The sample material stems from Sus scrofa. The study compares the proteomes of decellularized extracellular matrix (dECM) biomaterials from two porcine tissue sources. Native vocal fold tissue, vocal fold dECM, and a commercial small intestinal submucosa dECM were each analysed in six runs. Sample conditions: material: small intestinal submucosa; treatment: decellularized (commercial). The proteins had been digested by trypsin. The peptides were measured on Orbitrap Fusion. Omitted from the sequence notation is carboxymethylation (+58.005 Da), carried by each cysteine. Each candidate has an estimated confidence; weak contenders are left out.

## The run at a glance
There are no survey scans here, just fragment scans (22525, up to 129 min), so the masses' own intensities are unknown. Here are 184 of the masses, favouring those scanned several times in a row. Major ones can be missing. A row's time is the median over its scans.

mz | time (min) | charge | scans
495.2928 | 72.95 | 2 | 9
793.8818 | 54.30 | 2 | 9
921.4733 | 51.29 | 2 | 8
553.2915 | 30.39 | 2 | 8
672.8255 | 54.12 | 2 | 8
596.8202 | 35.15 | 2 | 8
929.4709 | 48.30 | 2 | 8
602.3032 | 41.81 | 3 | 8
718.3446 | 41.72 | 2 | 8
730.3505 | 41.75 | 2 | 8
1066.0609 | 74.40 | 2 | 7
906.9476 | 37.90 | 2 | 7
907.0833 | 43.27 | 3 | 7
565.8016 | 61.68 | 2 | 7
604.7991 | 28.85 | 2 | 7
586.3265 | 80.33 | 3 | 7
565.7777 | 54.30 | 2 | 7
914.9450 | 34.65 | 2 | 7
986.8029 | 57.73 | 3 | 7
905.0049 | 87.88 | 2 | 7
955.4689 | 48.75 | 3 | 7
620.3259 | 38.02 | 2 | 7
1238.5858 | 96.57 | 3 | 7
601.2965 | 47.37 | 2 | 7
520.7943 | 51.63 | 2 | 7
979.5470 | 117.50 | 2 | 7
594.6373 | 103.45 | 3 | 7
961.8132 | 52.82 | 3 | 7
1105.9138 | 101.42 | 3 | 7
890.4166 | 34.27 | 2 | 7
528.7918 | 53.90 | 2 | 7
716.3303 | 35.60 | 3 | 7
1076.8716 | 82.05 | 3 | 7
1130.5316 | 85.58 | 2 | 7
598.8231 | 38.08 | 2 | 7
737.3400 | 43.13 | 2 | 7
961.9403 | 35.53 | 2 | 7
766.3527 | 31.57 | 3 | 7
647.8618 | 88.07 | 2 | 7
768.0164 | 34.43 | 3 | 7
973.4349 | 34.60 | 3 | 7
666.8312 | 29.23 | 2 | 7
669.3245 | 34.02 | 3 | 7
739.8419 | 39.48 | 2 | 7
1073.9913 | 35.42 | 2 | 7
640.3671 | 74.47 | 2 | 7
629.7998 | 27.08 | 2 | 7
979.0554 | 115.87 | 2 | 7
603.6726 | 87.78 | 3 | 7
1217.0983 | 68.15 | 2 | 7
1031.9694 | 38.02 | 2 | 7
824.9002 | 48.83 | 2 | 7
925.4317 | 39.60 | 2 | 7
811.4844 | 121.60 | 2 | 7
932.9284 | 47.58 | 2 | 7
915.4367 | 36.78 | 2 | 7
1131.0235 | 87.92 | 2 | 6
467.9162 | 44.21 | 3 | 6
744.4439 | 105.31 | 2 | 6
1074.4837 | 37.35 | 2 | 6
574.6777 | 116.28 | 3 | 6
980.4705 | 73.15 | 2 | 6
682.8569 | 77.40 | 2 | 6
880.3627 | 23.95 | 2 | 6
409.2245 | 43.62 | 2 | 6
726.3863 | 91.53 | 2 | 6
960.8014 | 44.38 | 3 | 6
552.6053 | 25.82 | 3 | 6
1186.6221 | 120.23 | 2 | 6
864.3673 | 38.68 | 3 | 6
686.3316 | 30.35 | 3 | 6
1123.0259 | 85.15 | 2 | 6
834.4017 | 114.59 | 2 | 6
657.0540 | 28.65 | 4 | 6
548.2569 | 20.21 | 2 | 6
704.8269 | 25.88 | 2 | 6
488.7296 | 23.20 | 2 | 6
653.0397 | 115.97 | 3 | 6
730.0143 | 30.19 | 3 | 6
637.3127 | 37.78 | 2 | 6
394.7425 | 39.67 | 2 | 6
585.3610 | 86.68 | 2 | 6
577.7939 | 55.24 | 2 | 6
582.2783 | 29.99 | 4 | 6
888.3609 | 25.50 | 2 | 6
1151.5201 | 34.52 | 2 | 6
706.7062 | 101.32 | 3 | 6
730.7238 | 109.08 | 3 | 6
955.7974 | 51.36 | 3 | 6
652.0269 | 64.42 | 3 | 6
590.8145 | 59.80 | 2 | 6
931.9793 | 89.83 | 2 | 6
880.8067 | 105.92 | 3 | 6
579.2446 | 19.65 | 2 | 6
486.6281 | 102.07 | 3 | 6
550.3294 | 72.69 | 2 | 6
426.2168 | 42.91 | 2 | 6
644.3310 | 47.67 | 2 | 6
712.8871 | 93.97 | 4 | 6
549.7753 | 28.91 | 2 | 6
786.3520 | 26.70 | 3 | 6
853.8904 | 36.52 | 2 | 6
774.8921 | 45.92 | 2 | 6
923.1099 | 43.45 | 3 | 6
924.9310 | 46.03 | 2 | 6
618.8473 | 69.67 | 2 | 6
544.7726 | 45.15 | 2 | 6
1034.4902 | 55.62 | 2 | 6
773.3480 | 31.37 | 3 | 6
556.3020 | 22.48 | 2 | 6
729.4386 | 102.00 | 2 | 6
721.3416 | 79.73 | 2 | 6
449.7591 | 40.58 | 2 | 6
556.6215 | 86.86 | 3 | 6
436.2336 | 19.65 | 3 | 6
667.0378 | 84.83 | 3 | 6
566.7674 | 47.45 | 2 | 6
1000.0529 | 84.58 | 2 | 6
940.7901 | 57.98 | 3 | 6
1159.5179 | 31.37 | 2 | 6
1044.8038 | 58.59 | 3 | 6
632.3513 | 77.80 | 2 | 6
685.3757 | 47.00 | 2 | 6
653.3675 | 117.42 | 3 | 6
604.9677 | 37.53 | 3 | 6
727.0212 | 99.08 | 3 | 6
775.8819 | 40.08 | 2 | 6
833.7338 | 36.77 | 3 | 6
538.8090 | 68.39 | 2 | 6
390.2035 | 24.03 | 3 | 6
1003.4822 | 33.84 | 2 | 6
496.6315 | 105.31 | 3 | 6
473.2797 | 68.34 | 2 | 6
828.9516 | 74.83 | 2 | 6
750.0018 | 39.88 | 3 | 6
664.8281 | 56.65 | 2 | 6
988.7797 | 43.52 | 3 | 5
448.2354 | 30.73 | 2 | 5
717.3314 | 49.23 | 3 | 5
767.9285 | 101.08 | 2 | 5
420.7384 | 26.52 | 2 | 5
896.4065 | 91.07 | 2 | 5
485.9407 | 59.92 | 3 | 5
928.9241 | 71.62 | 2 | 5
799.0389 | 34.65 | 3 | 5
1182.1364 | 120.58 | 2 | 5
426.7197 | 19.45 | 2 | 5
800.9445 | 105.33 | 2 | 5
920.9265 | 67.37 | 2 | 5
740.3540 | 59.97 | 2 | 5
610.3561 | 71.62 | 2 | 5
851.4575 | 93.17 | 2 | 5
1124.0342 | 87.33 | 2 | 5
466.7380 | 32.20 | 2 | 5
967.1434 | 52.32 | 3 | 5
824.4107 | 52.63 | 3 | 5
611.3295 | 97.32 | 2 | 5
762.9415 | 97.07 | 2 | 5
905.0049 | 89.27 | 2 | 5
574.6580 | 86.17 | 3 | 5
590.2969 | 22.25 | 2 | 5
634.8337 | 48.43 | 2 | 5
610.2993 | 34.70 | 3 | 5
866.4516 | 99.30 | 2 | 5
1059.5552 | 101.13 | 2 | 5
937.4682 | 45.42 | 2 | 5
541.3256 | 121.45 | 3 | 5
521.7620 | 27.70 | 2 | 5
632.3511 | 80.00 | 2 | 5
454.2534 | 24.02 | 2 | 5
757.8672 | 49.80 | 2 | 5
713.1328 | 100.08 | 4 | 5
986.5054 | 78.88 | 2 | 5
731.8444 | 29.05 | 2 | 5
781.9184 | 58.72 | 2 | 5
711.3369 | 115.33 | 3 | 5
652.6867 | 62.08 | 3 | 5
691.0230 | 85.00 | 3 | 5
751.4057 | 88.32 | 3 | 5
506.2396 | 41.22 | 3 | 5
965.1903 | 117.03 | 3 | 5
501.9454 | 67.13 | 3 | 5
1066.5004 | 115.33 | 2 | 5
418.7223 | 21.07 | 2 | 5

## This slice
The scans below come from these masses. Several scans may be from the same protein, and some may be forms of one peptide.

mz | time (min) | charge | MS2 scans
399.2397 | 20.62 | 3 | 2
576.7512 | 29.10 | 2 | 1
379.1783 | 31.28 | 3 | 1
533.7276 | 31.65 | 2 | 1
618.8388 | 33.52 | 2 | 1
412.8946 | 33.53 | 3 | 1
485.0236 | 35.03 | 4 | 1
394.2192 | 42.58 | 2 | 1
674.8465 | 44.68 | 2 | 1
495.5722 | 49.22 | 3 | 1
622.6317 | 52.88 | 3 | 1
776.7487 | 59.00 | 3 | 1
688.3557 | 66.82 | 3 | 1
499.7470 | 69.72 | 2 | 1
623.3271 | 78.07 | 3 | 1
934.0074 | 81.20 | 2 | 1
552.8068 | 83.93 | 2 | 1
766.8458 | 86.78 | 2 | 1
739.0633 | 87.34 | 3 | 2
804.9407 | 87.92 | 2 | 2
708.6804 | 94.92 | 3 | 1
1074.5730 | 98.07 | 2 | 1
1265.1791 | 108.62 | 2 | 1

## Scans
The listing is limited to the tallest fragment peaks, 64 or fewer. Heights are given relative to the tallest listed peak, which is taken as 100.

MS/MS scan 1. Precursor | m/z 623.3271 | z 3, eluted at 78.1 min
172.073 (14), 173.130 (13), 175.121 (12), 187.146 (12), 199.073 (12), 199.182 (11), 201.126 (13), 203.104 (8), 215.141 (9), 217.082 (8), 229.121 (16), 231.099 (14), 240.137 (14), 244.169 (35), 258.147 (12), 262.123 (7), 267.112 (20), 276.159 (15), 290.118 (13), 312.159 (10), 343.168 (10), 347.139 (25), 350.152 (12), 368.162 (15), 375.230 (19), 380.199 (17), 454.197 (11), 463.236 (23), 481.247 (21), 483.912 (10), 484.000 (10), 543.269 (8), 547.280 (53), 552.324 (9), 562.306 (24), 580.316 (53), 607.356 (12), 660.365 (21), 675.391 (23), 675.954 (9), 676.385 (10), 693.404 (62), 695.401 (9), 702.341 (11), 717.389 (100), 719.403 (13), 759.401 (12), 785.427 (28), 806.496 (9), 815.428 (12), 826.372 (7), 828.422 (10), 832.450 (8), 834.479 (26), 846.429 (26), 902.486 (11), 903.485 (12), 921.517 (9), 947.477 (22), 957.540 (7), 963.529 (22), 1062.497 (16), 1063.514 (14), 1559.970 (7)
Top hit: EHTLVLLDTEGLGDVEK, probability 99%
Protein: Guanylate binding protein 1, interferon-inducible (LOC100523492, A0A8D0VVA6)
Ions assigned: int. TL-CO = 187.146 | int. LD-CO = 201.126 | int. TE-CO = 203.104 | int. TL = 215.141 | int. LD = 229.121 | int. TE = 231.099 | y2-H2O = 258.147 | b2 = 267.112 | y2 = 276.159 | int. GLGD = 343.168 | b3-H2O = 350.152 | b3 = 368.162 | y3 = 375.230 | b4-H2O = 463.236 | b4 = 481.247 | y5 = 547.280 | a5 = 552.324 | b5-H2O = 562.306 | b5 = 580.316 | y6 = 660.365 | b6-H2O = 675.391 | b6 = 693.404 | y7 = 717.389 | b7 = 806.496 | y8-H2O = 828.422 | y8 = 846.429 | b8 = 921.517 | y9 = 947.477

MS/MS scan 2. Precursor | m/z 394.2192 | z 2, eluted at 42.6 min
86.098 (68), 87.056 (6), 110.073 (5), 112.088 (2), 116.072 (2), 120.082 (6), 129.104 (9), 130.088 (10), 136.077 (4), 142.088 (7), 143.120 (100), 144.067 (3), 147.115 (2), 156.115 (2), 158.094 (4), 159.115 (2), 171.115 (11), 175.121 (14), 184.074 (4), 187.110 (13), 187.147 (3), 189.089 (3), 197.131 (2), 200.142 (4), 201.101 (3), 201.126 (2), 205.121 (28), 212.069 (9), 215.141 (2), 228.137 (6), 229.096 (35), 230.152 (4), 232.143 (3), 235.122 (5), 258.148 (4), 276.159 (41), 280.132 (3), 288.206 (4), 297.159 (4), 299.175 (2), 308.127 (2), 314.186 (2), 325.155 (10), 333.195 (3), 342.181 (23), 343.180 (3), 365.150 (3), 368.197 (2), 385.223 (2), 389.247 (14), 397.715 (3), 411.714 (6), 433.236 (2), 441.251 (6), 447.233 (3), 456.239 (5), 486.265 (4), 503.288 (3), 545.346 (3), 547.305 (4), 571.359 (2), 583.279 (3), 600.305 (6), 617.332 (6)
Top hit: IGNNLEK, probability 40% / LGNNLEK, probability 40% / other, probability 20%
The I/L forms fit the peaks equally well.
Protein: glucuronosyltransferase (LOC100624788, A0A8D0PQC1), if the peptide is right
Ions assigned for the leading candidate: immonium L/I = 86.098 | immonium N = 87.056 | y1-H2O = 129.104 | y1-NH3 = 130.088 | a2 = 143.120 | y1 = 147.115 | b2 = 171.115 | int. NL-CO = 200.142 | int. NN-CO = 201.101 | int. NL = 228.137 | int. NN = 229.096 | y2-H2O = 258.148 | y2 = 276.159 | int. NNL = 342.181 | prec-H2O++ = 385.223 | y3 = 389.247 | y4-NH3 = 486.265 | y4 = 503.288 | y5-NH3 = 600.305 | y5 = 617.332

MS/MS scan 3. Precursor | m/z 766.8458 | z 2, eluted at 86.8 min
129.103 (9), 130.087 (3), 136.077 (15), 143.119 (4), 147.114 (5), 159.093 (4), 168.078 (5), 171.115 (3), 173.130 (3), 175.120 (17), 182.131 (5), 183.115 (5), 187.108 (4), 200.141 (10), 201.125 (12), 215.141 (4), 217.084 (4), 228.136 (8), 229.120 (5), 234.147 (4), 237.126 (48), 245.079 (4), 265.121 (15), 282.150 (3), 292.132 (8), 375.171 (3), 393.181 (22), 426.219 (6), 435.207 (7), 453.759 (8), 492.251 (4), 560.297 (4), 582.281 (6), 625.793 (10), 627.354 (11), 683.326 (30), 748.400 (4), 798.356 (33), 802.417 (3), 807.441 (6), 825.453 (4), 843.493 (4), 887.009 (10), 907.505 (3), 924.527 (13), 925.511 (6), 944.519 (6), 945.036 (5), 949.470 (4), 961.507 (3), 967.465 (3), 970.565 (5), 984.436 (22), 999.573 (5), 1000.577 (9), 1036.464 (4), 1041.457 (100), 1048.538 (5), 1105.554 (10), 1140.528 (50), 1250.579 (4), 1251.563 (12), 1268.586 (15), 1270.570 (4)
Top hit: TYQVGWDTFCVR, probability 99%
Protein: Collagen alpha-1(XII) chain (COL12A1, A0A8D1QHX8)
Ions assigned: immonium Y = 136.077 | immonium W = 159.093 | y1 = 175.120 | int. QV-CO = 200.141 | int. DT = 217.084 | int. QV = 228.136 | a2 = 237.126 | b2 = 265.121 | int. YQ = 292.132 | b3-H2O = 375.171 | b3 = 393.181 | y3 = 435.207 | b4 = 492.251 | y4 = 582.281 | y10-H2O++ = 625.793 | y5 = 683.326 | y6 = 798.356 | y7 = 984.436 | y8 = 1041.457 | y9 = 1140.528 | y10-H2O = 1250.579 | y10-NH3 = 1251.563 | y10 = 1268.586

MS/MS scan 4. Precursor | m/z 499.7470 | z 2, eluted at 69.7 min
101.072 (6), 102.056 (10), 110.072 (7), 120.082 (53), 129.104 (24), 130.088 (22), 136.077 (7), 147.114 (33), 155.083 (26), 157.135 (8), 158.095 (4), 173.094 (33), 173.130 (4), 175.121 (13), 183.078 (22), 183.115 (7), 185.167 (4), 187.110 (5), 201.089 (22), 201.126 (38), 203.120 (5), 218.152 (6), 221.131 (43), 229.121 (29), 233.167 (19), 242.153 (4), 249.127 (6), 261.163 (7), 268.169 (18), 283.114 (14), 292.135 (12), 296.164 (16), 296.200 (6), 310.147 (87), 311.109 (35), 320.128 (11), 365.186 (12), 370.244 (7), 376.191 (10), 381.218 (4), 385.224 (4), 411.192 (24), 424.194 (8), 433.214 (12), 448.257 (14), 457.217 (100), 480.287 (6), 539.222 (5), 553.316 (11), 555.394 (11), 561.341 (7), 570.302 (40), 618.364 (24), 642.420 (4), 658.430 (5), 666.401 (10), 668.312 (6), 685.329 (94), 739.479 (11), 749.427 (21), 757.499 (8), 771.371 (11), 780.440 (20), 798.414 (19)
Top hit: EAIDIFM[Dioxidation]K, probability 90%
Protein: Guanylate binding protein 1, interferon-inducible (LOC100523492, A0A8D0VVA6)
Ions assigned: a1 = 102.056 | immonium F = 120.082 | y1-H2O = 129.104 | y1-NH3 = 130.088 | y1 = 147.114 | a2 = 173.094 | b2-H2O = 183.078 | b2 = 201.089 | int. ID-CO = 201.126 | int. ID = 229.121 | int. IF-CO = 233.167 | int. IF = 261.163 | int. FM[Dioxidation]-CO = 283.114 | y2-H2O = 292.135 | b3-H2O = 296.164 | y2 = 310.147 | int. FM[Dioxidation] = 311.109 | int. DIF = 376.191 | b4-H2O = 411.192 | int. IFM[Dioxidation] = 424.194 | y3 = 457.217 | int. DIFM[Dioxidation] = 539.222 | y4 = 570.302 | y5 = 685.329 | y6 = 798.414

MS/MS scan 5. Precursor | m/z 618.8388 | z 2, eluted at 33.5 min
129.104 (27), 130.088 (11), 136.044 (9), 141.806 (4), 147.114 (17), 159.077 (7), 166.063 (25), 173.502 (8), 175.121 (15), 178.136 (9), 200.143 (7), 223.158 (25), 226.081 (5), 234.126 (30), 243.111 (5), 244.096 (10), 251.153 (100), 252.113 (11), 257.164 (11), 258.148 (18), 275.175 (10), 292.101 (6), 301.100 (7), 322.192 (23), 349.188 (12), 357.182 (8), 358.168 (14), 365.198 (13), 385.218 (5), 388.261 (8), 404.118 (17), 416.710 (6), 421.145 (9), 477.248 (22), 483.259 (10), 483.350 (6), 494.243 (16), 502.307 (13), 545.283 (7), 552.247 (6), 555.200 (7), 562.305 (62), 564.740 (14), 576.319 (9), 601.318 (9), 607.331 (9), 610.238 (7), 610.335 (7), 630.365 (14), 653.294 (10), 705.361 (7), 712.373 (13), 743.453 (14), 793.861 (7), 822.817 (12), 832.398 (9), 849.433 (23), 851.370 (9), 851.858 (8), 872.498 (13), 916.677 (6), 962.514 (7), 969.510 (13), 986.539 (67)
Top hit: LHNEIQNLQK, probability 99%
Protein: Guanylate binding protein 1, interferon-inducible (LOC100523492, A0A8D0VVA6)
Ions assigned: y1-H2O = 129.104 | y1-NH3 = 130.088 | y1 = 147.114 | a2 = 223.158 | int. QN = 243.111 | int. NE = 244.096 | b2 = 251.153 | int. HN = 252.113 | y2-H2O = 257.164 | y2-NH3 = 258.148 | y2 = 275.175 | int. NEI = 357.182 | b3 = 365.198 | y3 = 388.261 | b7-NH3++ = 416.710 | b4 = 494.243 | y4 = 502.307 | y9++ = 562.305 | b5 = 607.331 | prec-NH3++ = 610.335 | y5 = 630.365 | y6 = 743.453 | b7-NH3 = 832.398 | b7 = 849.433 | y7 = 872.498 | b8 = 962.514 | y8-NH3 = 969.510 | y8 = 986.539

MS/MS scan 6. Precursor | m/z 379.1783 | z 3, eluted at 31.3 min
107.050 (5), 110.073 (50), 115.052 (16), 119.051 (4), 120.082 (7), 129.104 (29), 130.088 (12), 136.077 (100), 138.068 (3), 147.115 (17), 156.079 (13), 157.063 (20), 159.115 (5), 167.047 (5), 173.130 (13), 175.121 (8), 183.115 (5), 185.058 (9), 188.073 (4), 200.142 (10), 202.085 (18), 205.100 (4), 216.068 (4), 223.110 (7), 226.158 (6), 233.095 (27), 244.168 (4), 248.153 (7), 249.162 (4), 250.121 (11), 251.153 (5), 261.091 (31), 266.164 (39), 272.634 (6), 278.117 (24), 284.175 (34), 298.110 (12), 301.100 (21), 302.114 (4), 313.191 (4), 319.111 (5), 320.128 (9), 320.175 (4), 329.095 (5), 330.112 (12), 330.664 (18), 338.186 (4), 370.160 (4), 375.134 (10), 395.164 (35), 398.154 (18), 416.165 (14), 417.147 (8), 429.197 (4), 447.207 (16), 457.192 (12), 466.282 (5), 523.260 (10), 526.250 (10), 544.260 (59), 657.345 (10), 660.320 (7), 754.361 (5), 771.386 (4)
Top hit: SNYNLPM[Dioxidation]HK, probability 90%
Protein: Large ribosomal subunit protein uL4 (RPL4, A0A8D0MVI8)
Ions assigned: immonium H = 110.073 | y1-H2O = 129.104 | y1-NH3 = 130.088 | immonium Y = 136.077 | y1 = 147.115 | b2-NH3 = 185.058 | b2 = 202.085 | y2-H2O = 266.164 | y4++ = 272.634 | y2 = 284.175 | int. PM[Dioxidation]H = 398.154 | y3-H2O = 429.197 | y3 = 447.207 | y4-H2O = 526.250 | y4 = 544.260 | y5 = 657.345 | y6-NH3 = 754.361 | y6 = 771.386

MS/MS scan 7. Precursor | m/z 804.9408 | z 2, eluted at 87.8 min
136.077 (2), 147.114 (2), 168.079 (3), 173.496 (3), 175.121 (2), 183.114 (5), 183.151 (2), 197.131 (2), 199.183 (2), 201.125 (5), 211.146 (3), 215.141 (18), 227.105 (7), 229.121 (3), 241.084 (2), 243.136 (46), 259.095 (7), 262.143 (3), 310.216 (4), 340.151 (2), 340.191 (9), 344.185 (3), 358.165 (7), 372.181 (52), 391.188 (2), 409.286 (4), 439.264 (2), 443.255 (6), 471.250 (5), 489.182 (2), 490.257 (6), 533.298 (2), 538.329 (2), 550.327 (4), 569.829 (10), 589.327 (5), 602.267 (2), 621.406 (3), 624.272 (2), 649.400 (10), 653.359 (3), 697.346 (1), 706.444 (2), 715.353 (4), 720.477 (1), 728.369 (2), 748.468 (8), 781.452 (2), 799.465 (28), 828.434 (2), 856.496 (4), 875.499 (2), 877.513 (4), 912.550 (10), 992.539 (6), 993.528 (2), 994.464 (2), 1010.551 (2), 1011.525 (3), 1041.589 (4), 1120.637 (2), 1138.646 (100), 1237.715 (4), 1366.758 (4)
Top hit: IEEVPELPLVVEDK, probability 99%
Protein: Large ribosomal subunit protein uL4 (RPL4, A0A8D0MVI8)
Ions assigned: y1 = 147.114 | int. LP-CO = 183.151 | int. VP = 197.131 | int. EV-CO = 201.125 | int. LP = 211.146 | a2 = 215.141 | int. PE = 227.105 | int. EV = 229.121 | int. EE-H2O = 241.084 | b2 = 243.136 | int. EE = 259.095 | y2 = 262.143 | int. PLV = 310.216 | int. EEV-H2O = 340.151 | int. PEL = 340.191 | a3 = 344.185 | int. EEV = 358.165 | b3 = 372.181 | y3 = 391.188 | int. PLVV = 409.286 | a4 = 443.255 | b4 = 471.250 | y4 = 490.257 | int. PLVVE = 538.329 | int. PELPL = 550.327 | y10++ = 569.829 | y5 = 589.327 | int. PELPLV = 649.400 | int. PLVVED = 653.359 | b6 = 697.346 | y7-H2O = 781.452 | y7 = 799.465 | y8 = 912.550 | y9 = 1041.589 | y10-H2O = 1120.637 | y10 = 1138.646 | y11 = 1237.715 | y12 = 1366.758

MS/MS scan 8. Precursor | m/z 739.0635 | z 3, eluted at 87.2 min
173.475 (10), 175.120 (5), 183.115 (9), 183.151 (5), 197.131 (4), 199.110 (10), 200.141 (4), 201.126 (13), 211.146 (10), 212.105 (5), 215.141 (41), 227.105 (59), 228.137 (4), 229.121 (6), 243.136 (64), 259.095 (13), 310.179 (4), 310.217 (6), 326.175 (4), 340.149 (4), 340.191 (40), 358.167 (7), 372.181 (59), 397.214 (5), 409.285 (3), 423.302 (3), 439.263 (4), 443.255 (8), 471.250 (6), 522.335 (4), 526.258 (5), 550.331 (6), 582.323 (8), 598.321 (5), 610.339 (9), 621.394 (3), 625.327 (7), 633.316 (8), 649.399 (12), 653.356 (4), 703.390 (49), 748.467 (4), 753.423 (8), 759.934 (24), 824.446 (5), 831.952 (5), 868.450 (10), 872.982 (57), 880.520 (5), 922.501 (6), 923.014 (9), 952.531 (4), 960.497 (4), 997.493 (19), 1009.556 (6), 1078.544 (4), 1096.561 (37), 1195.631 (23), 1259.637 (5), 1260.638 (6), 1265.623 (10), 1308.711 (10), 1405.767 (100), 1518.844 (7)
Against scan 7, the neutral mass is about 606.30 Da heavier. Shared peaks include scan 7's b2, b3 and b4. Shifted by that mass: that scan's y1 to 753.423 (y6 here), y2 to 868.450 (y7 here), y3 to 997.493 (y8 here), y4 to 1096.561 (y9 here), y5 to 1195.631 (y10 here).
Top hit: IEEVPELPLVVEDKVESYK, probability 99%
Protein: Large ribosomal subunit protein uL4 (RPL4, A0A8D0MVI8)
Ions assigned: int. LP-CO = 183.151 | int. VP = 197.131 | y3++ = 199.110 | int. EV-CO = 201.126 | int. LP = 211.146 | a2 = 215.141 | int. PE = 227.105 | int. EV = 229.121 | b2 = 243.136 | int. EE = 259.095 | y2 = 310.179 | int. PLV = 310.217 | int. EVP = 326.175 | int. PEL = 340.191 | int. EEV = 358.167 | b3 = 372.181 | y3 = 397.214 | int. PLVV = 409.285 | int. LPLV = 423.302 | int. VPEL = 439.263 | a4 = 443.255 | b4 = 471.250 | y4 = 526.258 | int. PELPL = 550.331 | y10++ = 598.321 | y5 = 625.327 | int. PELPLV = 649.399 | int. PLVVED = 653.356 | y12++ = 703.390 | y6 = 753.423 | y13++ = 759.934 | y14++ = 824.446 | y7 = 868.450 | y15++ = 872.982 | y8 = 997.493 | y9-H2O = 1078.544 | y9 = 1096.561 | y10 = 1195.631 | y11 = 1308.711 | y12 = 1405.767 | y13 = 1518.844

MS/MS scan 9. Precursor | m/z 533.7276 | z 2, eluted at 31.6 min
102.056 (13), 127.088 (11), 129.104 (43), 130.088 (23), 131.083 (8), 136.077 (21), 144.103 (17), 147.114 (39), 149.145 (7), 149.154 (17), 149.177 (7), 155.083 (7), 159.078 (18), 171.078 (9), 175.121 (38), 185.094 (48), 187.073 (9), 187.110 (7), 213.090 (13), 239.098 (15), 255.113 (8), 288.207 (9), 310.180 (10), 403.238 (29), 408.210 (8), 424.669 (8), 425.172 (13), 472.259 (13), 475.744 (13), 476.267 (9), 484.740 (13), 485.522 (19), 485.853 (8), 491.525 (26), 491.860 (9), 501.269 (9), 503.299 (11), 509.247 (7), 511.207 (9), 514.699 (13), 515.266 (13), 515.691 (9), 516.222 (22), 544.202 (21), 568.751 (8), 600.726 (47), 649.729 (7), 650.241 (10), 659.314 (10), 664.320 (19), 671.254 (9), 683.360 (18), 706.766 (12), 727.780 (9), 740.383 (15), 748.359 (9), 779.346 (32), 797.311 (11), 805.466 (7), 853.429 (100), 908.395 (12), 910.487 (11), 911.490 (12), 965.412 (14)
Top hit: TGEDCSQLR, probability 99%
Protein: Tenascin (TNC, Q29116)
Ions assigned: immonium E = 102.056 | a2 = 131.083 | b2 = 159.078 | y1 = 175.121 | y2 = 288.207 | y4 = 503.299 | y5 = 664.320 | y6 = 779.346 | y7 = 908.395 | y8 = 965.412

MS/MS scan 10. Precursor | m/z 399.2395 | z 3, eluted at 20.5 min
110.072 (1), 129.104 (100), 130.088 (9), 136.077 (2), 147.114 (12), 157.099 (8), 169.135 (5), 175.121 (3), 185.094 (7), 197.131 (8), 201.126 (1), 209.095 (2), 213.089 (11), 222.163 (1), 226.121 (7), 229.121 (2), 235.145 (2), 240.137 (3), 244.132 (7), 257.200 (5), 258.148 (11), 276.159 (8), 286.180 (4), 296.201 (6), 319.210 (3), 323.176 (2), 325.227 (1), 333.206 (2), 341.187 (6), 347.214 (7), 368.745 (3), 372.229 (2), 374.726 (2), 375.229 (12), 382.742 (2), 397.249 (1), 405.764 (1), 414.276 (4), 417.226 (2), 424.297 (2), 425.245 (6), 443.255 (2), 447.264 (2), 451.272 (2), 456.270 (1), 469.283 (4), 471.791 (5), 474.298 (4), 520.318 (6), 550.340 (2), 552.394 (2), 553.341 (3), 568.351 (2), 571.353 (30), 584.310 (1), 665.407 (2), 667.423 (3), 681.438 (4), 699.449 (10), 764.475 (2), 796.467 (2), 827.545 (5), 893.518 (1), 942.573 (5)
Top hit: GVPDKKPVVEK, probability 99%
Protein: Large ribosomal subunit protein uL4 (RPL4, A0A8D0MVI8)
Ions assigned: a2 = 129.104 | y1-NH3 = 130.088 | y1 = 147.114 | b2 = 157.099 | int. VP-CO = 169.135 | int. PD-CO = 185.094 | int. VP = 197.131 | int. VE-CO = 201.126 | int. PD = 213.089 | int. VE = 229.121 | b5-H2O++ = 240.137 | int. DK = 244.132 | int. KK = 257.200 | y2-H2O = 258.148 | y2 = 276.159 | y5++ = 286.180 | int. PVV = 296.201 | int. KPV = 325.227 | int. PDK = 341.187 | y9+++ = 347.214 | int. DKK = 372.229 | y3 = 375.229 | y7-NH3++ = 405.764 | y7++ = 414.276 | int. KPVV = 424.297 | int. PVVE = 425.245 | int. PDKK = 469.283 | y8++ = 471.791 | y4 = 474.298 | y9++ = 520.318 | y5-H2O = 553.341 | y5 = 571.353 | int. PDKKPV = 665.407 | y6-H2O = 681.438 | y6 = 699.449 | y7 = 827.545 | y8 = 942.573

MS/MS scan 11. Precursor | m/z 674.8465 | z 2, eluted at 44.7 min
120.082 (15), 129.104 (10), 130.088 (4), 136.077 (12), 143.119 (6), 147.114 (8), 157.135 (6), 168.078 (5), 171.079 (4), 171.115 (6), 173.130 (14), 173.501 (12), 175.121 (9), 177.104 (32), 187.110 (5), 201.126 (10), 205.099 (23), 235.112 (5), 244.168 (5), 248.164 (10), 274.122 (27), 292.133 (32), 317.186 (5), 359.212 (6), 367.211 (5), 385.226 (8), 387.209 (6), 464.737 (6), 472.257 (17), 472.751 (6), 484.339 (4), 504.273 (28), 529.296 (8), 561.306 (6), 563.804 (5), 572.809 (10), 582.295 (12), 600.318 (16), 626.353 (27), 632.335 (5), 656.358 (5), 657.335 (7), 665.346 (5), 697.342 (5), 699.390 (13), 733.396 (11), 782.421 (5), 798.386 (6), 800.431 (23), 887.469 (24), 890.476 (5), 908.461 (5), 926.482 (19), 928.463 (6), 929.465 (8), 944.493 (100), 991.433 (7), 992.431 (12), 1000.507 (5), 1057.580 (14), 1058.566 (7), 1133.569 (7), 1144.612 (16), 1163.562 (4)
Top hit: GFSLGSTVQSHTK, probability 99%
Protein: Guanylate binding protein 1, interferon-inducible (LOC100523492, A0A8D0VVA6)
Ions assigned: immonium F = 120.082 | y1-H2O = 129.104 | y1-NH3 = 130.088 | int. LG-CO = 143.119 | y1 = 147.114 | int. LG = 171.115 | int. SL-CO = 173.130 | a2 = 177.104 | int. SL = 201.126 | b2 = 205.099 | int. FS = 235.112 | y2 = 248.164 | b3-H2O = 274.122 | b3 = 292.133 | y3-H2O = 367.211 | y3 = 385.226 | b4-H2O = 387.209 | y4 = 472.257 | y9++ = 472.751 | y10++ = 529.296 | y11-H2O++ = 563.804 | y11++ = 572.809 | y5 = 600.318 | y6 = 699.390 | y7-H2O = 782.421 | y7 = 800.431 | y8 = 887.469 | y9-H2O = 926.482 | y9 = 944.493 | y10 = 1057.580 | y11 = 1144.612

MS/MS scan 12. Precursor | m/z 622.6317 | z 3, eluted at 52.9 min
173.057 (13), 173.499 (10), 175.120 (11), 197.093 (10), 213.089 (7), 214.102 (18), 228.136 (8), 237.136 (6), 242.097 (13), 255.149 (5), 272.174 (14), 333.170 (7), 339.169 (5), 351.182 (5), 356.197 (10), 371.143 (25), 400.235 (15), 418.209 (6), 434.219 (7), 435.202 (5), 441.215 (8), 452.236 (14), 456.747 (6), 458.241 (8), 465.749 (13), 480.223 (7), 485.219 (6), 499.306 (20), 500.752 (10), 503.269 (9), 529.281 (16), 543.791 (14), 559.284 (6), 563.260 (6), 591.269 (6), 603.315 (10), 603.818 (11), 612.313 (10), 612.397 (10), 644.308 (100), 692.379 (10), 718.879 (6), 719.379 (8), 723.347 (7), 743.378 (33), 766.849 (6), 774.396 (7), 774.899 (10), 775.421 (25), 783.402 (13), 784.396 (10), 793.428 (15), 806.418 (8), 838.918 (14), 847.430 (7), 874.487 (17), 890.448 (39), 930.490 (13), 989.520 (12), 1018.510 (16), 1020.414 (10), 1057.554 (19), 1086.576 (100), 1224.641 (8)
Top hit: GDQENVHPDVM[Dioxidation]LVQPR, probability 90%
Protein: Importin subunit beta-1 (A0A4X1UNJ1)
Ions assigned: b2 = 173.057 | y1 = 175.120 | y2-NH3 = 255.149 | y2 = 272.174 | int. NVH = 351.182 | y3 = 400.235 | int. ENVH = 480.223 | y4 = 499.306 | y9++ = 543.791 | y10-H2O++ = 603.315 | y10-H2O++ M+1 = 603.818 | y10++ = 612.313 | y5 = 612.397 | y12++ = 718.879 | y12++ M+1 = 719.379 | y13-H2O++ = 774.396 | y13-H2O++ M+1 = 774.899 | y6 = 775.421 | y13++ = 783.402 | y14-NH3++ = 838.918 | y14++ = 847.430 | y7 = 874.487 | y8 = 989.520 | y9 = 1086.576

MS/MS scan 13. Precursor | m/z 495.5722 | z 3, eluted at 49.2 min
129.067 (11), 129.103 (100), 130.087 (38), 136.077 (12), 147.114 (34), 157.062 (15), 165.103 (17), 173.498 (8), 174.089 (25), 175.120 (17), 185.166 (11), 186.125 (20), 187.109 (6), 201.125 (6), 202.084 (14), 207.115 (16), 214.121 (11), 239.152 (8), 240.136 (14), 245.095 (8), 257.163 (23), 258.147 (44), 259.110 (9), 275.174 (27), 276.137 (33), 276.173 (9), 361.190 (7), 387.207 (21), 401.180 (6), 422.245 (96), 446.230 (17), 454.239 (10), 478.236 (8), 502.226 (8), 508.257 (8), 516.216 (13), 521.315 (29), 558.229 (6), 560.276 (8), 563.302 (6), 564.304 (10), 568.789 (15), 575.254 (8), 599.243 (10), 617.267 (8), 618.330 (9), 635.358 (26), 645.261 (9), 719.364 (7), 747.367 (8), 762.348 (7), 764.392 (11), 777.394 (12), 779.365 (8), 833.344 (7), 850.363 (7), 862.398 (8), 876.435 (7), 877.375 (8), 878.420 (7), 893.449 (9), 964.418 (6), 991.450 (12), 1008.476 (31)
Top hit: NSFKDEENVFQK, probability 99%
Protein: Guanylate binding protein 1, interferon-inducible (LOC100523492, A0A8D0VVA6)
Ions assigned: y1-H2O = 129.103 | y1-NH3 = 130.087 | y1 = 147.114 | a2 = 174.089 | int. NV-CO = 186.125 | b2 = 202.084 | int. NV = 214.121 | y2-H2O = 257.163 | y2-NH3 = 258.147 | y2 = 275.174 | int. FQ = 276.137 | int. FK = 276.173 | int. NVF = 361.190 | y3 = 422.245 | int. SFKD = 478.236 | y4 = 521.315 | y9-NH3++ = 560.276 | y9++ = 568.789 | b5-NH3 = 575.254 | y5-NH3 = 618.330 | y5 = 635.358 | y6-NH3 = 747.367 | y6 = 764.392 | b7-NH3 = 833.344 | b7 = 850.363 | y7 = 893.449 | b8 = 964.418 | y8-NH3 = 991.450 | y8 = 1008.476

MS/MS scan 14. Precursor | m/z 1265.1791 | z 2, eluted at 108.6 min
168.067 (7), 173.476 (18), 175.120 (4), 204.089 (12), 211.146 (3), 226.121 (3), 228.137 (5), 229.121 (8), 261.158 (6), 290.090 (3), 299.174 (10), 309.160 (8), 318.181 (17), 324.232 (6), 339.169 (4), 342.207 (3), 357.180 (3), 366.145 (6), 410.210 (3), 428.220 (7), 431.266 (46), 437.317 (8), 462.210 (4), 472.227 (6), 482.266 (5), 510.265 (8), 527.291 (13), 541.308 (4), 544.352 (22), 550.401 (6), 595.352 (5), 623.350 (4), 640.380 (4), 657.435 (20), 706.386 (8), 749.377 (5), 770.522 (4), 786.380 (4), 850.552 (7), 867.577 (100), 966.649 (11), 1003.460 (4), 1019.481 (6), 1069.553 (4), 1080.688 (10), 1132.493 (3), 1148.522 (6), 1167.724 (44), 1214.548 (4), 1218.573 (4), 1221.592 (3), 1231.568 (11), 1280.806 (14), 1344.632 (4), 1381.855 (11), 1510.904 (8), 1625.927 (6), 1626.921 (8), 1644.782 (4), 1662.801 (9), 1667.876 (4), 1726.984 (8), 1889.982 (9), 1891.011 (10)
Top hit: VELNALM[Dioxidation]TDETISNVPILILGNK, probability 90%
Protein: Small COPII coat GTPase SAR1A (SAR1A, Q52NJ3)
Ions assigned: int. PI = 211.146 | int. LN = 228.137 | b2 = 229.121 | y2 = 261.158 | int. LNA = 299.174 | y3 = 318.181 | int. PIL = 324.232 | int. ELN-H2O = 339.169 | b3 = 342.207 | int. ELN = 357.180 | int. ELNA = 428.220 | y4 = 431.266 | int. PILI = 437.317 | int. NALM[Dioxidation] = 462.210 | b5-NH3 = 510.265 | b5 = 527.291 | y5 = 544.352 | int. PILIL = 550.401 | b6-NH3 = 623.350 | b6 = 640.380 | y6 = 657.435 | y7 = 770.522 | b7-NH3 = 786.380 | y8-NH3 = 850.552 | y8 = 867.577 | y9 = 966.649 | b9 = 1019.481 | y10 = 1080.688 | b10 = 1148.522 | y11 = 1167.724 | b11-H2O = 1231.568 | y12 = 1280.806 | y13 = 1381.855 | y14 = 1510.904 | y15 = 1625.927 | y15 M+1 = 1626.921 | b15-H2O = 1644.782 | b15 = 1662.801 | y16 = 1726.984

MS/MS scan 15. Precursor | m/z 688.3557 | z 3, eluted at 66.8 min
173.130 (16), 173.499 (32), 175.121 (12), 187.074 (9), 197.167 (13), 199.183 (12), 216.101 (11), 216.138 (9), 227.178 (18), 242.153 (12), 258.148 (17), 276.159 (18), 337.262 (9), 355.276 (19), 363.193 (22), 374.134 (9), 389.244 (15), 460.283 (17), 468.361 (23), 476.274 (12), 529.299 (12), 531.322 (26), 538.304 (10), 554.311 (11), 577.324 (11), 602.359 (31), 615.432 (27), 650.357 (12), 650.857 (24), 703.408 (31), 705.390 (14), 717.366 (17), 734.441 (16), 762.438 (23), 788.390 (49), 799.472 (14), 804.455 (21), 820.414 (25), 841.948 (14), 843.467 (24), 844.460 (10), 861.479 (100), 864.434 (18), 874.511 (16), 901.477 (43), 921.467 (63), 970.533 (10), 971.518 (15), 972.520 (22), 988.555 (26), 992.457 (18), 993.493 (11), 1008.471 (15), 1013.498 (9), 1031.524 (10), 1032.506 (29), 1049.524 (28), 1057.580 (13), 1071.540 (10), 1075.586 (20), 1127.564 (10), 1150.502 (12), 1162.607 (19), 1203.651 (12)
Top hit: SKESVGEAILQTDQTLSEK, probability 99%
Protein: Guanylate binding protein 1, interferon-inducible (LOC100523492, A0A8D0VVA6)
Ions assigned: b2 = 216.138 | y2-H2O = 258.148 | y2 = 276.159 | y3 = 363.193 | y4 = 476.274 | y5 = 577.324 | y6 = 705.390 | b8 = 788.390 | y7 = 820.414 | b16-H2O++ = 841.948 | b9 = 901.477 | y8 = 921.467 | y9-H2O = 1031.524 | y9-NH3 = 1032.506 | y9 = 1049.524 | y10 = 1162.607
Further peaks fit a co-eluting peptide: KLLLFSDGNSQGTTAAAIEK, charge 3, m/z 688.70; its peaks: b3 = 355.276 | y3 = 389.244 | y4 = 460.283 | b4 = 468.361 | y5 = 531.322 | y6 = 602.359 | b5 = 615.432 | y7 = 703.408 | y8 = 804.455 | y9 = 861.479 | b8 = 874.511 | b9 = 988.555 | b10 = 1075.586 | b11 = 1203.651

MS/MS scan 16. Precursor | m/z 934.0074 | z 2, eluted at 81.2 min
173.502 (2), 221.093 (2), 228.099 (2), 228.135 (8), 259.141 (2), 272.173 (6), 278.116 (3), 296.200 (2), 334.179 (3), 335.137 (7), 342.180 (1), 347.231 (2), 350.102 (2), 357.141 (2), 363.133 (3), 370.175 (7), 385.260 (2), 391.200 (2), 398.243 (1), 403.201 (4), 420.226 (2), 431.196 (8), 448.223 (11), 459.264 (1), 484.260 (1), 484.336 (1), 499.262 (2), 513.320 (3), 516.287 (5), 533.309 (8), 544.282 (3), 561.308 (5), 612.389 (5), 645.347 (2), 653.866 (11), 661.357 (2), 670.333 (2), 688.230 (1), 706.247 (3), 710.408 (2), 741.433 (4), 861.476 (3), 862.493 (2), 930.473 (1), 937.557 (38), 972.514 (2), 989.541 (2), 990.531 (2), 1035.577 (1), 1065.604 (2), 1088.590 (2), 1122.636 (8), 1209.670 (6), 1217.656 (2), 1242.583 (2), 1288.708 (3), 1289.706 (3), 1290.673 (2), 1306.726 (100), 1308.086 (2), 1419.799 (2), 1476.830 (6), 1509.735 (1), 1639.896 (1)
Top hit: LNYGLPSGQPVEVQLPR, probability 99%
Protein: Tenascin (TNC, Q29116)
Ions assigned: int. YG = 221.093 | b2 = 228.135 | y2 = 272.173 | int. NY = 278.116 | int. YGL = 334.179 | int. NYG = 335.137 | int. PSGQ = 370.175 | y3 = 385.260 | b3 = 391.200 | a4 = 420.226 | b4-NH3 = 431.196 | b4 = 448.223 | y4 = 513.320 | y9++ = 533.309 | b5-NH3 = 544.282 | b5 = 561.308 | y5 = 612.389 | y12-NH3++ = 645.347 | y12++ = 653.866 | y13++ = 710.408 | y6 = 741.433 | b9 = 930.473 | y8 = 937.557 | y9 = 1065.604 | y10 = 1122.636 | y11 = 1209.670 | y12-H2O = 1288.708 | y12-NH3 = 1289.706 | y12 = 1306.726 | y13 = 1419.799 | y14 = 1476.830 | y15 = 1639.896

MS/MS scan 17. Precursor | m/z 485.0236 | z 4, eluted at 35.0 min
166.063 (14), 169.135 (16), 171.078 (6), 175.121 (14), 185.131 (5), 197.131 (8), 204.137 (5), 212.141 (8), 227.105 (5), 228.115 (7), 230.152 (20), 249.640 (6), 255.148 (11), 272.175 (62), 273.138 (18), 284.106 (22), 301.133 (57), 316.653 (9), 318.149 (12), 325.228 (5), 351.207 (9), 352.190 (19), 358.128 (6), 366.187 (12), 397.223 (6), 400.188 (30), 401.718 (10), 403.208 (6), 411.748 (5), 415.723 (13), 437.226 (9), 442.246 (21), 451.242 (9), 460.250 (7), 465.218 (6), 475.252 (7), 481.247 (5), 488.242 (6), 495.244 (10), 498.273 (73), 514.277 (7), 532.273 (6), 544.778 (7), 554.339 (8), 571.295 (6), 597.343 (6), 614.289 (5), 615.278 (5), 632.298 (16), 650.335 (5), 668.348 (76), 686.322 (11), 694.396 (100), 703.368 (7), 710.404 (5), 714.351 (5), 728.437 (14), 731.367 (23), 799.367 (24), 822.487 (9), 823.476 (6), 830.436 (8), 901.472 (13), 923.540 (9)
Top hit: VNHHSGVVALTKPVPEPR, probability 99%
Protein: Fibulin-1 (A0A480HZK3)
Ions assigned: int. PV-CO = 169.135 | y1 = 175.121 | int. AL = 185.131 | int. PV = 197.131 | int. TK-H2O = 212.141 | int. PE = 227.105 | int. TK = 230.152 | y4++ = 249.640 | y2-NH3 = 255.148 | y2 = 272.175 | b6++ = 316.653 | int. KPV = 325.228 | b7++ = 366.187 | y7++ = 411.748 | b8++ = 415.723 | b9++ = 451.242 | a4 = 460.250 | y4-NH3 = 481.247 | b4 = 488.242 | y4 = 498.273 | y10++ = 554.339 | y5 = 597.343 | b6-H2O = 614.289 | b6 = 632.298 | y6 = 694.396 | a7 = 703.368 | b7 = 731.367 | y7 = 822.487 | b8 = 830.436 | b9 = 901.472 | y8 = 923.540

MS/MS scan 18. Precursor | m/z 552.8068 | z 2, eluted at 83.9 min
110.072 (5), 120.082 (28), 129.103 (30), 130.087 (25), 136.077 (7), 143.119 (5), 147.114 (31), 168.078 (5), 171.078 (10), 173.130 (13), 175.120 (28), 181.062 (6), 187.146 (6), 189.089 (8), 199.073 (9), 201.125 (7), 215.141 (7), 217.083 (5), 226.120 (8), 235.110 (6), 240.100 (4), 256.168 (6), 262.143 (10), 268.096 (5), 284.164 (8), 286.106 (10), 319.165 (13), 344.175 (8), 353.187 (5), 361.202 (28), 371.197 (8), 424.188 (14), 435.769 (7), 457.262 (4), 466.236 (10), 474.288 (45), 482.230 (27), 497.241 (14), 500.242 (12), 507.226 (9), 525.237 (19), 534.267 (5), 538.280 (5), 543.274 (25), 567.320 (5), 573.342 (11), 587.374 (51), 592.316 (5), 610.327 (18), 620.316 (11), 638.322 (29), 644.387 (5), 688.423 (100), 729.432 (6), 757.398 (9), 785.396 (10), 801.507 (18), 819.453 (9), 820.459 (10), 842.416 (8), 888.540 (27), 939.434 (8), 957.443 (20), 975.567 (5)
Top hit: ESSLTLLWR, probability 99%
Protein: Tenascin (TNC, Q29116)
Ions assigned: y1 = 175.120 | a2 = 189.089 | b2-H2O = 199.073 | b2 = 217.083 | b3-H2O = 286.106 | y2-NH3 = 344.175 | y2 = 361.202 | y7-H2O++ = 435.769 | y3-NH3 = 457.262 | y3 = 474.288 | b5-H2O = 500.242 | y4 = 587.374 | y5 = 688.423 | y6 = 801.507 | y7 = 888.540 | y8 = 975.567

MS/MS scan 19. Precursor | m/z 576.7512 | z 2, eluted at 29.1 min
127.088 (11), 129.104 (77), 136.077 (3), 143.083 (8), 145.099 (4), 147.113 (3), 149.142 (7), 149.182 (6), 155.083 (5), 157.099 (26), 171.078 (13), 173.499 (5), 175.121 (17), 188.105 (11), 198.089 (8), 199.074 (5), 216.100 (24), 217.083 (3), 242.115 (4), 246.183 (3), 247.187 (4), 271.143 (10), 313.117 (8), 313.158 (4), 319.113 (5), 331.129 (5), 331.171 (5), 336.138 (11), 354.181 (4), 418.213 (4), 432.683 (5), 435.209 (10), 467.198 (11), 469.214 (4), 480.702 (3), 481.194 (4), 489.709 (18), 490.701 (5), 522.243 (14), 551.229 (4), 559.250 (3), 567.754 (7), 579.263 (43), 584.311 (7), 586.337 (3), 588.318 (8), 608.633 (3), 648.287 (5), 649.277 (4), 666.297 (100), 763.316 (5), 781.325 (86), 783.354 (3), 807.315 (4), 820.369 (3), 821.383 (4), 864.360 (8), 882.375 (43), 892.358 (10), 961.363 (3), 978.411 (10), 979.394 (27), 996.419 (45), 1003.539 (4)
Top hit: GVNTDSGSVCR, probability 99%
Protein: Xaa-Pro dipeptidase (PEPD, A0A8D0NEP1)
Ions assigned: a2 = 129.104 | b2 = 157.099 | y1 = 175.121 | int. NT-CO = 188.105 | int. NT-H2O = 198.089 | int. TD-H2O = 199.074 | int. NT = 216.100 | int. TD = 217.083 | b3 = 271.143 | int. NTD-H2O = 313.117 | y2-NH3 = 319.113 | int. NTD = 331.129 | y2 = 336.138 | b4-H2O = 354.181 | y8-H2O++ = 432.683 | y3 = 435.209 | b5-H2O = 469.214 | y9-H2O++ = 489.709 | y4 = 522.243 | prec-H2O++ = 567.754 | y5 = 579.263 | y6-H2O = 648.287 | y6-NH3 = 649.277 | y6 = 666.297 | y7-H2O = 763.316 | y7 = 781.325 | y8-H2O = 864.360 | y8 = 882.375 | b10-NH3 = 961.363 | y9-H2O = 978.411 | y9-NH3 = 979.394 | y9 = 996.419

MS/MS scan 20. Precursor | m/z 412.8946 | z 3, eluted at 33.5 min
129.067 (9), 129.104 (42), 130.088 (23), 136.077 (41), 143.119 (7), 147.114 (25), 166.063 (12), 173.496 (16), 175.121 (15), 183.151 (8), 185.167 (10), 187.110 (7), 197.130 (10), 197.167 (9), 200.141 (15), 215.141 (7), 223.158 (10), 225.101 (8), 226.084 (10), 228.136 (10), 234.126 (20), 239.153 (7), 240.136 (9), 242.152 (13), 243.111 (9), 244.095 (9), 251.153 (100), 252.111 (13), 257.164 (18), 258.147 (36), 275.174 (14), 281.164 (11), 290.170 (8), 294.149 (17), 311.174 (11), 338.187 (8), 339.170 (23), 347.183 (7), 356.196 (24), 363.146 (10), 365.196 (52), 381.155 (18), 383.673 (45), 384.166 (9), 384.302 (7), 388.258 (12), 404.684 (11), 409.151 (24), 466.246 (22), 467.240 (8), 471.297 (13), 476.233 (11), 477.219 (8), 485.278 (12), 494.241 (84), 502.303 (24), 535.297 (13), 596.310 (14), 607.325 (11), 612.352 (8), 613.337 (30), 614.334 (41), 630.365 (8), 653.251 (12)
Same neutral mass as scan 5, at another charge and at about the same time. Recurring here: that scan's b3, b4, b5, y1, y2, y3, y4 and y5.
Top hit: LHNEIQNLQK, probability 99%
Protein: Guanylate binding protein 1, interferon-inducible (LOC100523492, A0A8D0VVA6)
Ions assigned: y1-H2O = 129.104 | y1-NH3 = 130.088 | y1 = 147.114 | int. NL-CO = 200.141 | a2 = 223.158 | int. NE-H2O = 226.084 | int. NL = 228.136 | int. IQ = 242.152 | int. QN = 243.111 | int. NE = 244.095 | b2 = 251.153 | int. HN = 252.111 | y2-H2O = 257.164 | y2-NH3 = 258.147 | y2 = 275.174 | b3-H2O = 347.183 | int. IQN = 356.196 | int. HNE-H2O = 363.146 | b3 = 365.196 | int. HNE = 381.155 | y3 = 388.258 | a4 = 466.246 | b4-H2O = 476.233 | b4-NH3 = 477.219 | y4-NH3 = 485.278 | b4 = 494.241 | y4 = 502.303 | b5 = 607.325 | y5-NH3 = 613.337 | y5 = 630.365

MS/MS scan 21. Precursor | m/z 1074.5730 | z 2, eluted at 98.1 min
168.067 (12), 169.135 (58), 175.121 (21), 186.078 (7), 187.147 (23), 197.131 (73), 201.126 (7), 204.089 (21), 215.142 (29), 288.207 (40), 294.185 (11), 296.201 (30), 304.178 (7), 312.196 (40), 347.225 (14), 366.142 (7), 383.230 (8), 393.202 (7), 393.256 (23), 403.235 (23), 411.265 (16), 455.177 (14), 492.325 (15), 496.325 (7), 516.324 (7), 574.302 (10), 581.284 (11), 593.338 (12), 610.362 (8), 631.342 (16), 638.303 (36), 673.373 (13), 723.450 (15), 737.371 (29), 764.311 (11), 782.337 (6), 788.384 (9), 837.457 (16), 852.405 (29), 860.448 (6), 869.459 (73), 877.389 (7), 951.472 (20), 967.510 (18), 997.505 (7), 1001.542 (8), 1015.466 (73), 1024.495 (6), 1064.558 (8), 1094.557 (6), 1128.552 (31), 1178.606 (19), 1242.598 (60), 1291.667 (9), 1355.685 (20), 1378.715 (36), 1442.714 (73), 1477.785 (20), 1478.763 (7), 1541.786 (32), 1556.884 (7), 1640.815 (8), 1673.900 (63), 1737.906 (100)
Top hit: TLPVPVVSLNIYDVGSTAM[Oxidation]R, probability 99%
Protein: Collagen alpha-1(XII) chain (COL12A1, A0A8D1QHX8)
Ions assigned: y1 = 175.121 | a2 = 187.147 | b2-H2O = 197.131 | int. SL = 201.126 | b2 = 215.142 | b3-H2O = 294.185 | int. VPV = 296.201 | b3 = 312.196 | y3 = 393.202 | b4-H2O = 393.256 | b4 = 411.265 | int. PVPVV = 492.325 | y6-CH4SO = 574.302 | y5 = 581.284 | int. PVVSLN = 610.362 | y6 = 638.303 | y7-CH4SO = 673.373 | y7 = 737.371 | y16-CH4SO++ = 837.457 | y8 = 852.405 | y16-H2O++ = 860.448 | y16++ = 869.459 | y9-CH4SO = 951.472 | y18++ = 967.510 | y9 = 1015.466 | y10-CH4SO = 1064.558 | y10 = 1128.552 | y11 = 1242.598 | y12 = 1355.685 | y13-CH4SO = 1378.715 | y13 = 1442.714 | y14-CH4SO = 1477.785 | y14 = 1541.786 | y16-CH4SO = 1673.900 | y16 = 1737.906

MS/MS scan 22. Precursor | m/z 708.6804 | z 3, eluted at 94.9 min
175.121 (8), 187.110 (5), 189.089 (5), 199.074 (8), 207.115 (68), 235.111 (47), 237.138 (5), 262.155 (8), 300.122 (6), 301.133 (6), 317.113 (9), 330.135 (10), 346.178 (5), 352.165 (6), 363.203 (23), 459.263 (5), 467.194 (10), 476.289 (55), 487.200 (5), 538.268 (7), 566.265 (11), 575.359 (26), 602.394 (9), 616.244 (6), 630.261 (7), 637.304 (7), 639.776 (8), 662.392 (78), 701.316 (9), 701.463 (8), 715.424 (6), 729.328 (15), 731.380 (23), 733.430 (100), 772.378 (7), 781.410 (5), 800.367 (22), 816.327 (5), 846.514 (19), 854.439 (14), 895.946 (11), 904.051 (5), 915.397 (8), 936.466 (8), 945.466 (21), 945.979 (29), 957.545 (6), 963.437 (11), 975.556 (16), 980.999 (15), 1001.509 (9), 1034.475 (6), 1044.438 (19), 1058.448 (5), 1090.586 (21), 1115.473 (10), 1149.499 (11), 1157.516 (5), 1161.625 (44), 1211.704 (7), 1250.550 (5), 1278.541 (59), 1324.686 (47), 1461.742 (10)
Top hit: YAVDDVHYADEIASVLTSR, probability 99%
Protein: Xaa-Pro dipeptidase (PEPD, A0A8D0NEP1)
Ions assigned: y1 = 175.121 | int. SV = 187.110 | int. TS = 189.089 | a2 = 207.115 | b2 = 235.111 | int. VH = 237.138 | y2 = 262.155 | int. HY = 301.133 | int. VDD = 330.135 | y3-NH3 = 346.178 | int. DVH = 352.165 | y3 = 363.203 | y4-NH3 = 459.263 | int. DDVH = 467.194 | y4 = 476.289 | int. HYAD = 487.200 | y5 = 575.359 | b11++ = 639.776 | y6 = 662.392 | y7-H2O = 715.424 | y13++ = 731.380 | y7 = 733.430 | b7 = 800.367 | y8 = 846.514 | y16++ = 895.946 | y17-H2O++ = 936.466 | y9-H2O = 957.545 | b8 = 963.437 | y9 = 975.556 | y18++ = 980.999 | b9 = 1034.475 | y10 = 1090.586 | b10 = 1149.499 | y11 = 1161.625 | a11 = 1250.550 | b11 = 1278.541 | y12 = 1324.686 | y13 = 1461.742

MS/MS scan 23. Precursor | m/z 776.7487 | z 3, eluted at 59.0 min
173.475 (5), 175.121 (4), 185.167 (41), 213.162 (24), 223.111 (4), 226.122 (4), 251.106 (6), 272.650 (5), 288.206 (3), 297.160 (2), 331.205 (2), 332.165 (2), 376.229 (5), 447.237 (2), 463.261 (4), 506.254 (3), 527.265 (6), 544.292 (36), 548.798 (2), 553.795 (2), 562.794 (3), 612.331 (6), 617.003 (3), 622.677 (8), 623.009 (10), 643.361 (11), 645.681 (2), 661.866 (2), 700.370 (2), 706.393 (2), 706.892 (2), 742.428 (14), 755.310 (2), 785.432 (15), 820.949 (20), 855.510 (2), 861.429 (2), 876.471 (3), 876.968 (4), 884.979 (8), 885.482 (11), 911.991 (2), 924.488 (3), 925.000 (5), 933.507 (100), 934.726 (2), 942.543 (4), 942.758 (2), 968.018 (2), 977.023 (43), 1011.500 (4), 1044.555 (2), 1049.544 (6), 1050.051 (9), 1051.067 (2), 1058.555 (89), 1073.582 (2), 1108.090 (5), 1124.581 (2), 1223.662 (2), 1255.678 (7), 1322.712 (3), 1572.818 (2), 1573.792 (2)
Top hit: LVYSPQAGTRPSESIVVPGNTR, probability 99%
Protein: Collagen alpha-1(XII) chain (COL12A1, A0A8D1QHX8)
Ions assigned: y1 = 175.121 | a2 = 185.167 | b2 = 213.162 | int. YS-CO = 223.111 | int. PQ = 226.122 | int. YS = 251.106 | y5++ = 272.650 | int. PQA = 297.160 | b3 = 376.229 | y4 = 447.237 | b4 = 463.261 | y5-NH3 = 527.265 | y5 = 544.292 | y6 = 643.361 | y13++ = 706.393 | y13++ M+1 = 706.892 | y7 = 742.428 | y15++ = 785.432 | y16++ = 820.949 | y8 = 855.510 | y17-NH3++ = 876.471 | y17-NH3++ M+1 = 876.968 | y17++ = 884.979 | y17++ M+1 = 885.482 | y18-NH3++ = 925.000 | y18++ = 933.507 | y9 = 942.543 | y19-H2O++ = 968.018 | y19++ = 977.023 | y20-H2O++ = 1049.544 | y20-NH3++ = 1050.051 | y20++ = 1058.555 | b10 = 1073.582 | y21++ = 1108.090 | y12 = 1255.678

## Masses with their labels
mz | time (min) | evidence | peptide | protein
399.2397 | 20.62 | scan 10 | GVPDKKPVVEK | RPL4
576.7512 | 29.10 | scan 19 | GVNTDSGSVCR | PEPD
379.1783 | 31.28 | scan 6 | SNYNLPM[Dioxidation]HK | RPL4
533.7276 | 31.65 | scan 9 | TGEDCSQLR | TNC
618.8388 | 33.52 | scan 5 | LHNEIQNLQK | Guanylate binding protein 1, interferon-inducible (A0A8D0VVA6)
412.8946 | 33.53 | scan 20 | LHNEIQNLQK | Guanylate binding protein 1, interferon-inducible (A0A8D0VVA6)
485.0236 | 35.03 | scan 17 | VNHHSGVVALTKPVPEPR | Fibulin-1 (A0A480HZK3)
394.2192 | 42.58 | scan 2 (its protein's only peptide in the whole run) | IGNNLEK (only a guess) | glucuronosyltransferase (A0A8D0PQC1), if the peptide is right (rests on one peptide)
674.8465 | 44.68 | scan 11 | GFSLGSTVQSHTK | Guanylate binding protein 1, interferon-inducible (A0A8D0VVA6)
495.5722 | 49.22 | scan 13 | NSFKDEENVFQK | Guanylate binding protein 1, interferon-inducible (A0A8D0VVA6)
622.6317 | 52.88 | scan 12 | GDQENVHPDVM[Dioxidation]LVQPR | Importin subunit beta-1 (A0A4X1UNJ1)
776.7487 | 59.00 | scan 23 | LVYSPQAGTRPSESIVVPGNTR | COL12A1
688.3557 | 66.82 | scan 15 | SKESVGEAILQTDQTLSEK | Guanylate binding protein 1, interferon-inducible (A0A8D0VVA6)
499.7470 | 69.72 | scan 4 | EAIDIFM[Dioxidation]K | Guanylate binding protein 1, interferon-inducible (A0A8D0VVA6)
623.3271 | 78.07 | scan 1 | EHTLVLLDTEGLGDVEK | Guanylate binding protein 1, interferon-inducible (A0A8D0VVA6)
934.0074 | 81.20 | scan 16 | LNYGLPSGQPVEVQLPR | TNC
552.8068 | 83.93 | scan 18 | ESSLTLLWR | TNC
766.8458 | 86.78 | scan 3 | TYQVGWDTFCVR | COL12A1
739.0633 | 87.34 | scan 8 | IEEVPELPLVVEDKVESYK | RPL4
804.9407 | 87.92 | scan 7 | IEEVPELPLVVEDK | RPL4
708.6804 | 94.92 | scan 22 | YAVDDVHYADEIASVLTSR | PEPD
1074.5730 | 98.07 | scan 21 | TLPVPVVSLNIYDVGSTAM[Oxidation]R | COL12A1
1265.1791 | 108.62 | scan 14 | VELNALM[Dioxidation]TDETISNVPILILGNK | SAR1A

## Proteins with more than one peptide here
- Scans 1, 4, 5, 11, 13, 15 and 20: 6 peptides of Guanylate binding protein 1, interferon-inducible (LOC100523492, A0A8D0VVA6). These scans cover residues 69-81, 95-111, 365-384, 469-487 and 574-583 of its 595 residues.
- Scans 3, 21 and 23: 3 peptides of Collagen alpha-1(XII) chain (COL12A1, A0A8D1QHX8). These scans cover residues 1473-1492, 1968-1989 and 2214-2225 of its 3065 residues.
- Scans 6, 7, 8 and 10: 4 peptides of Large ribosomal subunit protein uL4 (RPL4, A0A8D0MVI8). These scans cover residues 166-184, 297-305 and 388-398 of its 449 residues.
- Scans 9, 16 and 18: 3 peptides of Tenascin (TNC, Q29116). These scans cover residues 430-438, 998-1006 and 1017-1033 of its 1746 residues.
- Scans 19 and 22: 2 peptides of Xaa-Pro dipeptidase (PEPD, A0A8D0NEP1). These scans cover residues 121-139 and 149-159 of its 542 residues.